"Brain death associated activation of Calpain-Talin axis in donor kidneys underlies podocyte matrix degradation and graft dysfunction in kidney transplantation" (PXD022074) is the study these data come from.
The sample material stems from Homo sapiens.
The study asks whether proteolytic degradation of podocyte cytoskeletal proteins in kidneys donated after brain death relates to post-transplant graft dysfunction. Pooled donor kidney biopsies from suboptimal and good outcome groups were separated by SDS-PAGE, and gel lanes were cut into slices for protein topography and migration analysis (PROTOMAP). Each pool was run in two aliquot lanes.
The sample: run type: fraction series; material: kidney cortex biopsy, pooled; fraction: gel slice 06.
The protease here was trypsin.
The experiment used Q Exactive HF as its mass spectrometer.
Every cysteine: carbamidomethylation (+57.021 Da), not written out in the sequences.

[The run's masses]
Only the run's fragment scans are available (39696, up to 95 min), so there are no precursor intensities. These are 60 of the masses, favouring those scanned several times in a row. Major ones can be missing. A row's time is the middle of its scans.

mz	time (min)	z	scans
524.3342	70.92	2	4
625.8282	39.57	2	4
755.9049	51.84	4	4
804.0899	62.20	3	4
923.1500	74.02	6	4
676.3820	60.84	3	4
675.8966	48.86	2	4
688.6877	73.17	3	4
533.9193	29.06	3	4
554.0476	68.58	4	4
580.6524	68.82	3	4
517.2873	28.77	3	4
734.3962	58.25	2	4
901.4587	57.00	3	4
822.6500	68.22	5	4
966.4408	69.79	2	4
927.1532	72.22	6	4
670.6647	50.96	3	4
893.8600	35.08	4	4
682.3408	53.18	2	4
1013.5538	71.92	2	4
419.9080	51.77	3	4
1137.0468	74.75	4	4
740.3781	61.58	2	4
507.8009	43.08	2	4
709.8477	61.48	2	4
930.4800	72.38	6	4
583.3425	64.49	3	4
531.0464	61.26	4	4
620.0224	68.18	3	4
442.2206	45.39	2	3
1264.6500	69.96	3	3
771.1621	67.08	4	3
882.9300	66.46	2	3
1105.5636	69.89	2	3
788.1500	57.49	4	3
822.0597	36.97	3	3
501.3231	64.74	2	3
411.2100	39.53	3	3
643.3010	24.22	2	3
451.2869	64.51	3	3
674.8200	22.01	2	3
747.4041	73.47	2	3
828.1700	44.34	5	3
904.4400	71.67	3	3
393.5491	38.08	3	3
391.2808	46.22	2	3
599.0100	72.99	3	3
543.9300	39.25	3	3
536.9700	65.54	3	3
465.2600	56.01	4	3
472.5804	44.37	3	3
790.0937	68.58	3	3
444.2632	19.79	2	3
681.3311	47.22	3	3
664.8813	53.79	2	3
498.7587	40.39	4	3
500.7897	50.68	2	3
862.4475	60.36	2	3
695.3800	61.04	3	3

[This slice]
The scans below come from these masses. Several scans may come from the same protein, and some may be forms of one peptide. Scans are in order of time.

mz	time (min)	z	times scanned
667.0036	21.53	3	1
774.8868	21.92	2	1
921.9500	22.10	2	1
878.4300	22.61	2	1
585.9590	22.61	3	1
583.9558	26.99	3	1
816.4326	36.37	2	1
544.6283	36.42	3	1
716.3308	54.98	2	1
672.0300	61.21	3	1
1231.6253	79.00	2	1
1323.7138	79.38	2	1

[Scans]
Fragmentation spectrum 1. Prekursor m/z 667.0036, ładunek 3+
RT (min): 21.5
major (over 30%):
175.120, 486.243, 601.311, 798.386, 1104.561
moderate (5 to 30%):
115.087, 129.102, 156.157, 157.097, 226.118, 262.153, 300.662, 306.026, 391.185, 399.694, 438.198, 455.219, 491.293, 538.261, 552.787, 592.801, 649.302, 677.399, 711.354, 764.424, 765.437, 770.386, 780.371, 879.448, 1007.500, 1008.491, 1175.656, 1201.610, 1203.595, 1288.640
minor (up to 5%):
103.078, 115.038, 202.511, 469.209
Shortlist: {"SRQNPQSPPQDSSVTSKR": "99%"}
From: Protein deacetylase HDAC6 (HDAC6, Q9UBN7)
Fragment matches:
m/z 175.12: y1
m/z 226.12: internal PQ
m/z 391.19: b7-NH3(2+)
m/z 399.69: b7(2+)
m/z 438.20: internal PPQD
m/z 469.21: b4-NH3
m/z 486.24: b4
m/z 491.29: y4
m/z 552.79: y10(2+)
m/z 592.80: y11-NH3(2+)
m/z 601.31: y11(2+)
m/z 677.40: y6
m/z 711.35: b6
m/z 764.42: y7
m/z 770.39: a7
m/z 780.37: b7-H2O
m/z 798.39: b7
m/z 879.45: y8
m/z 1007.50: y9
m/z 1104.56: y10
m/z 1201.61: y11
m/z 1288.64: y12

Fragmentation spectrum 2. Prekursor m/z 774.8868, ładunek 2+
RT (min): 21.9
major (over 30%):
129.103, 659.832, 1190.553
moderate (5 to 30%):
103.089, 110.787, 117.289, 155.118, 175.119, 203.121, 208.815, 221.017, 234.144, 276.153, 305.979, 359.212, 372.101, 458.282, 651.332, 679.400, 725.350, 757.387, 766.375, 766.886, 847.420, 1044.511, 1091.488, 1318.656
Shortlist: {"VMKVEDREGPSSSK": "99%"}
From: Protein deacetylase HDAC6 (HDAC6, Q9UBN7)
Fragment matches:
m/z 129.10: y1-H2O
m/z 203.12: a2
m/z 234.14: y2
m/z 359.21: b3
m/z 458.28: b4
m/z 659.83: y12(2+)
m/z 725.35: y13(2+)
m/z 766.38: precursor-NH3(2+)
m/z 847.42: y8
m/z 1044.51: b9
m/z 1091.49: y10
m/z 1190.55: y11
m/z 1318.66: y12

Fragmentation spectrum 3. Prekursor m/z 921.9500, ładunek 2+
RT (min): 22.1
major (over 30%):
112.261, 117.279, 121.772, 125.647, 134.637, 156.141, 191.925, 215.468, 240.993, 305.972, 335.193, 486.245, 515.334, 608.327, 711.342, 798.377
Against scan 1, this peptide measures about 156.10 Da lighter. The peaks in common include scan 1's b4, b6 and b7. Moved by the same mass: that scan's y4 to 335.19 (y3 here), y7 to 608.33 (y6 here).
Shortlist: {"SRQNPQSPPQDSSVTSK": "90%"}
From: Protein deacetylase HDAC6 (HDAC6, Q9UBN7)
Fragment matches:
m/z 335.19: y3
m/z 486.25: b4
m/z 608.33: y6
m/z 711.34: b6
m/z 798.38: b7

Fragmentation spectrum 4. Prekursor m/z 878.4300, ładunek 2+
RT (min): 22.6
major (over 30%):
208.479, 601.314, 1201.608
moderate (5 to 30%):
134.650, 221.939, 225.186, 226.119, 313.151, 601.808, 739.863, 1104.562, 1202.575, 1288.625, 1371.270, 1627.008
Relative to scan 1, this peptide measures about 243.14 Da lighter. The peaks in common include that scan's y10, y11, y11(2+) and y12.
Shortlist: {"QNPQSPPQDSSVTSKR": "60%"}
From: Protein deacetylase HDAC6 (HDAC6, Q9UBN7), if the peptide is right
Fragment matches:
m/z 226.12: internal PQ
m/z 313.15: internal PQS
m/z 601.31: y11(2+)
m/z 1104.56: y10
m/z 1201.61: y11
m/z 1288.63: y12

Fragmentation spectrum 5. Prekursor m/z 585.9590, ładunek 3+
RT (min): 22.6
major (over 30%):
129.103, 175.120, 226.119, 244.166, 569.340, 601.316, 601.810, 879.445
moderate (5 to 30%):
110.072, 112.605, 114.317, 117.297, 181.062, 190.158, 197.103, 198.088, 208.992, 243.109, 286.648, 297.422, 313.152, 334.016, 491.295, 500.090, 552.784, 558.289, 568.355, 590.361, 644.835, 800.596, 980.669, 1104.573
Against scan 1, the neutral mass is about 243.13 Da lighter. Shared peaks include scan 1's y1, y4, y8, y10, y10(2+) and y11(2+). Moved by the same mass: scan 1's b4 to 243.11 (b2 here).
Shortlist: {"QNPQSPPQDSSVTSKR": "99%"}
From: Protein deacetylase HDAC6 (HDAC6, Q9UBN7)
Fragment matches:
m/z 175.12: y1
m/z 243.11: b2
m/z 313.15: internal PQS
m/z 491.30: y4
m/z 552.78: y10(2+)
m/z 590.36: y5
m/z 601.32: y11(2+)
m/z 644.84: y12(2+)
m/z 879.45: y8
m/z 1104.57: y10

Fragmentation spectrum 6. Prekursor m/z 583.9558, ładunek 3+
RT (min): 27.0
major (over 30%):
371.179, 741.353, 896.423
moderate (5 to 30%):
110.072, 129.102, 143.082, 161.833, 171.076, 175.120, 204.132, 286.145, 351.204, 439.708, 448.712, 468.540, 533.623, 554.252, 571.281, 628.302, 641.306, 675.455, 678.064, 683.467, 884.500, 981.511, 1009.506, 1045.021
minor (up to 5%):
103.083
Shortlist: {"GARGEP[Oxidation]GPTGLP[Oxidation]GPP[Oxidation]GER": "35%"}
From: Collagen alpha-1(I) chain (COL1A1, P02452), if the peptide is right
Fragment matches:
m/z 143.08: internal P[Oxidation]G-CO
m/z 171.08: internal P[Oxidation]G
m/z 175.12: y1
m/z 286.15: y5(2+)
m/z 371.18: y7(2+)
m/z 439.71: b10-H2O(2+)
m/z 448.71: b10(2+)
m/z 554.25: y5-NH3
m/z 571.28: y5
m/z 628.30: y6
m/z 641.31: b7
m/z 741.35: y7
m/z 896.42: b10
m/z 981.51: a11
m/z 1009.51: b11

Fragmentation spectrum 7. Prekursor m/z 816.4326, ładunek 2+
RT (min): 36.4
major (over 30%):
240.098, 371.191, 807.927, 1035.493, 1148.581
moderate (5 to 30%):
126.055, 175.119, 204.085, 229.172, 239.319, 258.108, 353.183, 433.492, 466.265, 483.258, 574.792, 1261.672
Shortlist: {"QELILSNSEDKSIR": "90%"}
From: Coatomer subunit alpha (COPA, P53621)
Fragment matches:
m/z 175.12: y1
m/z 240.10: b2-H2O
m/z 258.11: b2
m/z 353.18: b3-H2O
m/z 371.19: b3
m/z 466.27: b4-H2O
m/z 574.79: y10(2+)
m/z 807.93: precursor-NH3(2+)
m/z 1035.49: y9
m/z 1148.58: y10
m/z 1261.67: y11

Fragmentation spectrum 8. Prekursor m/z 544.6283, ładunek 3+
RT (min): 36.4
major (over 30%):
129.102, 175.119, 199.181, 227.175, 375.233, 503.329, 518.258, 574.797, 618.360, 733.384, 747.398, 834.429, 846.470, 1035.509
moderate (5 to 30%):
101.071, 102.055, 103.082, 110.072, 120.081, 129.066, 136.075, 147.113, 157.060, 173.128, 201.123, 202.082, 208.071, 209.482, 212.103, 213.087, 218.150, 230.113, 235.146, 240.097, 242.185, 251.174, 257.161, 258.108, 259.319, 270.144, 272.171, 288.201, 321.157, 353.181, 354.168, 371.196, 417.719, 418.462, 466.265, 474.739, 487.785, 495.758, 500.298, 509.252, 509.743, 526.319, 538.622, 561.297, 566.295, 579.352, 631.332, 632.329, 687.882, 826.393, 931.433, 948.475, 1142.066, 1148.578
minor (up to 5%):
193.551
The same neutral mass as scan 7, in a different charge state and at about the same time. Shared peaks include that scan's b2, b3, y1, y9, y10 and y10(2+).
Shortlist: {"QELILSNSEDKSIR": "90%"}
From: Coatomer subunit alpha (COPA, P53621)
Fragment matches:
m/z 101.07: a1
m/z 102.06: Imm-E
m/z 173.13: internal LS-CO
m/z 175.12: y1
m/z 199.18: internal LI-CO
m/z 201.12: internal LS
m/z 202.08: internal SN
m/z 227.18: internal LI
m/z 230.11: a2
m/z 240.10: b2-H2O
m/z 258.11: b2
m/z 288.20: y2
m/z 353.18: b3-H2O
m/z 354.17: b3-NH3
m/z 371.20: b3
m/z 375.23: y3
m/z 417.72: y7(2+)
m/z 466.27: b4-H2O
m/z 474.74: y8(2+)
m/z 503.33: y4
m/z 509.25: y9-H2O(2+)
m/z 509.74: y9-NH3(2+)
m/z 518.26: y9(2+)
m/z 538.62: precursor-H2O(3+)
m/z 574.80: y10(2+)
m/z 579.35: b5-H2O
m/z 618.36: y5
m/z 631.33: y11(2+)
m/z 687.88: y12(2+)
m/z 747.40: y6
m/z 834.43: y7
m/z 931.43: y8-NH3
m/z 948.48: y8
m/z 1035.51: y9
m/z 1148.58: y10

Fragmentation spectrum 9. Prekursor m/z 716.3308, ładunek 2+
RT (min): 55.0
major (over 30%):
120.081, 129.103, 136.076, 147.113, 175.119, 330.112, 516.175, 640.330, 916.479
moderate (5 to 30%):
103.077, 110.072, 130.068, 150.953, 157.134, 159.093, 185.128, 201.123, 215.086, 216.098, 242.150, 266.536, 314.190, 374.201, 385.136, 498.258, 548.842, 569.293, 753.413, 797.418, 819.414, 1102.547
Shortlist: {"[Delta:H(2)C(2)]-MGDADYLAAWHR": "85%"}
From: Protein deacetylase HDAC6 (HDAC6, Q9UBN7)
Fragment matches:
m/z 110.07: Imm-H
m/z 130.07: a1
m/z 136.08: Imm-Y
m/z 157.13: internal LA-CO
m/z 159.09: Imm-W
m/z 175.12: y1
m/z 185.13: internal LA
m/z 215.09: b2
m/z 330.11: b3
m/z 498.26: y3
m/z 516.18: b5
m/z 569.29: y4
m/z 640.33: y5
m/z 753.41: y6
m/z 916.48: y7
m/z 1102.55: y9

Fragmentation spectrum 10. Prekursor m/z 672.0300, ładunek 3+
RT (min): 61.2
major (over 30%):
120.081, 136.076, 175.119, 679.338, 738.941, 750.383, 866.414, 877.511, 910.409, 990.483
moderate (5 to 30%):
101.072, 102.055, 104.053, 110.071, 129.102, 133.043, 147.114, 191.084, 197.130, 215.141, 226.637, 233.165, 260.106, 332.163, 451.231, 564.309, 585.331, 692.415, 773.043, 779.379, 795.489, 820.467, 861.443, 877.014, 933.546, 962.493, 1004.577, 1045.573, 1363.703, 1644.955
Shortlist: none found
Seems to contain ions of: VTRVEFEELCADLFER (3+, m/z 671.66): y1 175.12, y3 451.23, y5 679.34, y6 750.38, b7 861.44, y7 910.41, b8 990.48

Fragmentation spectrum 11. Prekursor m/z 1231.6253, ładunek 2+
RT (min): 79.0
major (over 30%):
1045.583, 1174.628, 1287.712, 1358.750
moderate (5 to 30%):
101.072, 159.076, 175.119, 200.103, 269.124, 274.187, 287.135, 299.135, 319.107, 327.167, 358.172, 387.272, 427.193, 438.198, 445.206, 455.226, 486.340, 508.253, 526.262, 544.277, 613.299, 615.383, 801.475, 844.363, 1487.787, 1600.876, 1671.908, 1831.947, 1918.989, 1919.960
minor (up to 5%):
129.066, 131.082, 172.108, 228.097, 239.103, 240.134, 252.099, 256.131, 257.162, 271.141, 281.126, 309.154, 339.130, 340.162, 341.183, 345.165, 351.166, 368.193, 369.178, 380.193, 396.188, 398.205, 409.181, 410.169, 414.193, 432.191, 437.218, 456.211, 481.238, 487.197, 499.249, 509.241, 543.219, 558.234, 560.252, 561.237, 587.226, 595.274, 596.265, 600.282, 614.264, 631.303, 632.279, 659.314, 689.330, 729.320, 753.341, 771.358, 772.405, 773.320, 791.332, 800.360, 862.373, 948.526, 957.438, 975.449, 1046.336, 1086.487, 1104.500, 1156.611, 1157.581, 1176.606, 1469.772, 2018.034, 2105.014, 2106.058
Shortlist: {"SAQASVSCALEALEPFWEVLVR": "99%"}
From: Protein deacetylase HDAC6 (HDAC6, Q9UBN7)
Fragment matches:
m/z 101.07: Imm-Q
m/z 131.08: a2
m/z 159.08: b2
m/z 172.11: internal AQ-CO
m/z 175.12: y1
m/z 200.10: internal AQ
m/z 257.16: y2-NH3
m/z 269.12: b3-H2O
m/z 271.14: internal AQA
m/z 274.19: y2
m/z 287.14: b3
m/z 319.11: internal SCA
m/z 340.16: b4-H2O
m/z 358.17: b4
m/z 387.27: y3
m/z 427.19: b5-H2O
m/z 432.19: internal SCAL
m/z 445.21: b5
m/z 486.34: y4
m/z 526.26: b6-H2O
m/z 544.28: b6
m/z 560.25: internal EPFW
m/z 613.30: b7-H2O
m/z 615.38: y5
m/z 631.30: b7
m/z 659.31: internal PFWEV
m/z 772.41: internal PFWEVL
m/z 773.32: b8-H2O
m/z 791.33: b8
m/z 844.36: b9-H2O
m/z 862.37: b9
m/z 948.53: y7
m/z 957.44: b10-H2O
m/z 975.45: b10
m/z 1045.58: y8
m/z 1086.49: b11-H2O
m/z 1104.50: b11
m/z 1156.61: y9-H2O
m/z 1174.63: y9
m/z 1287.71: y10
m/z 1358.75: y11
m/z 1469.77: y12-H2O
m/z 1487.79: y12
m/z 1600.88: y13
m/z 1671.91: y14
m/z 1831.95: y15
m/z 1918.99: y16
m/z 2018.03: y17

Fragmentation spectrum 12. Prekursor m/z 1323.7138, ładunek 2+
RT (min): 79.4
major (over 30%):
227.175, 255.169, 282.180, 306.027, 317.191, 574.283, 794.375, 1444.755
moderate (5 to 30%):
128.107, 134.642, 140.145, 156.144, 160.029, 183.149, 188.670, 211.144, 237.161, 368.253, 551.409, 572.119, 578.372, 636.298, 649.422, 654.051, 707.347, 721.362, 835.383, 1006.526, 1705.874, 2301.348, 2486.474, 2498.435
Shortlist: {"[Acetyl]-LVLPIAYEFNPELVLVSAGFDAAR": "35%"}
From: Protein deacetylase HDAC6 (HDAC6, Q9UBN7), if the peptide is right
Fragment matches:
m/z 128.11: a1
m/z 183.15: internal LP-CO
m/z 211.14: internal LP
m/z 227.18: a2
m/z 237.16: b2-H2O
m/z 255.17: b2
m/z 282.18: internal PIA
m/z 317.19: y3
m/z 368.25: b3
m/z 574.28: internal PIAYE
m/z 636.30: y6
m/z 649.42: b6
m/z 707.35: y7
m/z 794.38: y8
m/z 1006.53: y10
m/z 1444.76: y14
m/z 1705.87: y16

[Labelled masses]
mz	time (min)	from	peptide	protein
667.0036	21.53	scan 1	SRQNPQSPPQDSSVTSKR	HDAC6
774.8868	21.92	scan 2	VMKVEDREGPSSSK	HDAC6
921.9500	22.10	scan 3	SRQNPQSPPQDSSVTSK	HDAC6
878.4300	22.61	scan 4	QNPQSPPQDSSVTSKR (uncertain)	HDAC6, if the peptide is right
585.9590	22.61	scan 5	QNPQSPPQDSSVTSKR	HDAC6
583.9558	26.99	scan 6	GARGEP[Oxidation]GPTGLP[Oxidation]GPP[Oxidation]GER (only a guess)	COL1A1, if the peptide is right
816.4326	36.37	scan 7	QELILSNSEDKSIR	COPA
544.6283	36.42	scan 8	QELILSNSEDKSIR	COPA
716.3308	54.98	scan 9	[Delta:H(2)C(2)]-MGDADYLAAWHR	HDAC6
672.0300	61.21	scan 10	no label	-
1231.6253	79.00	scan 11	SAQASVSCALEALEPFWEVLVR	HDAC6
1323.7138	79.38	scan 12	[Acetyl]-LVLPIAYEFNPELVLVSAGFDAAR (only a guess)	HDAC6, if the peptide is right

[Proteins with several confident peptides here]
- Scans 1, 2, 3, 5, 9 and 11: 6 peptides of Protein deacetylase HDAC6 (HDAC6, Q9UBN7). These scans cover residues 16-33, 419-440, 710-721 and 836-849 of its 1215 residues. Scans 4 and 12 may belong here too.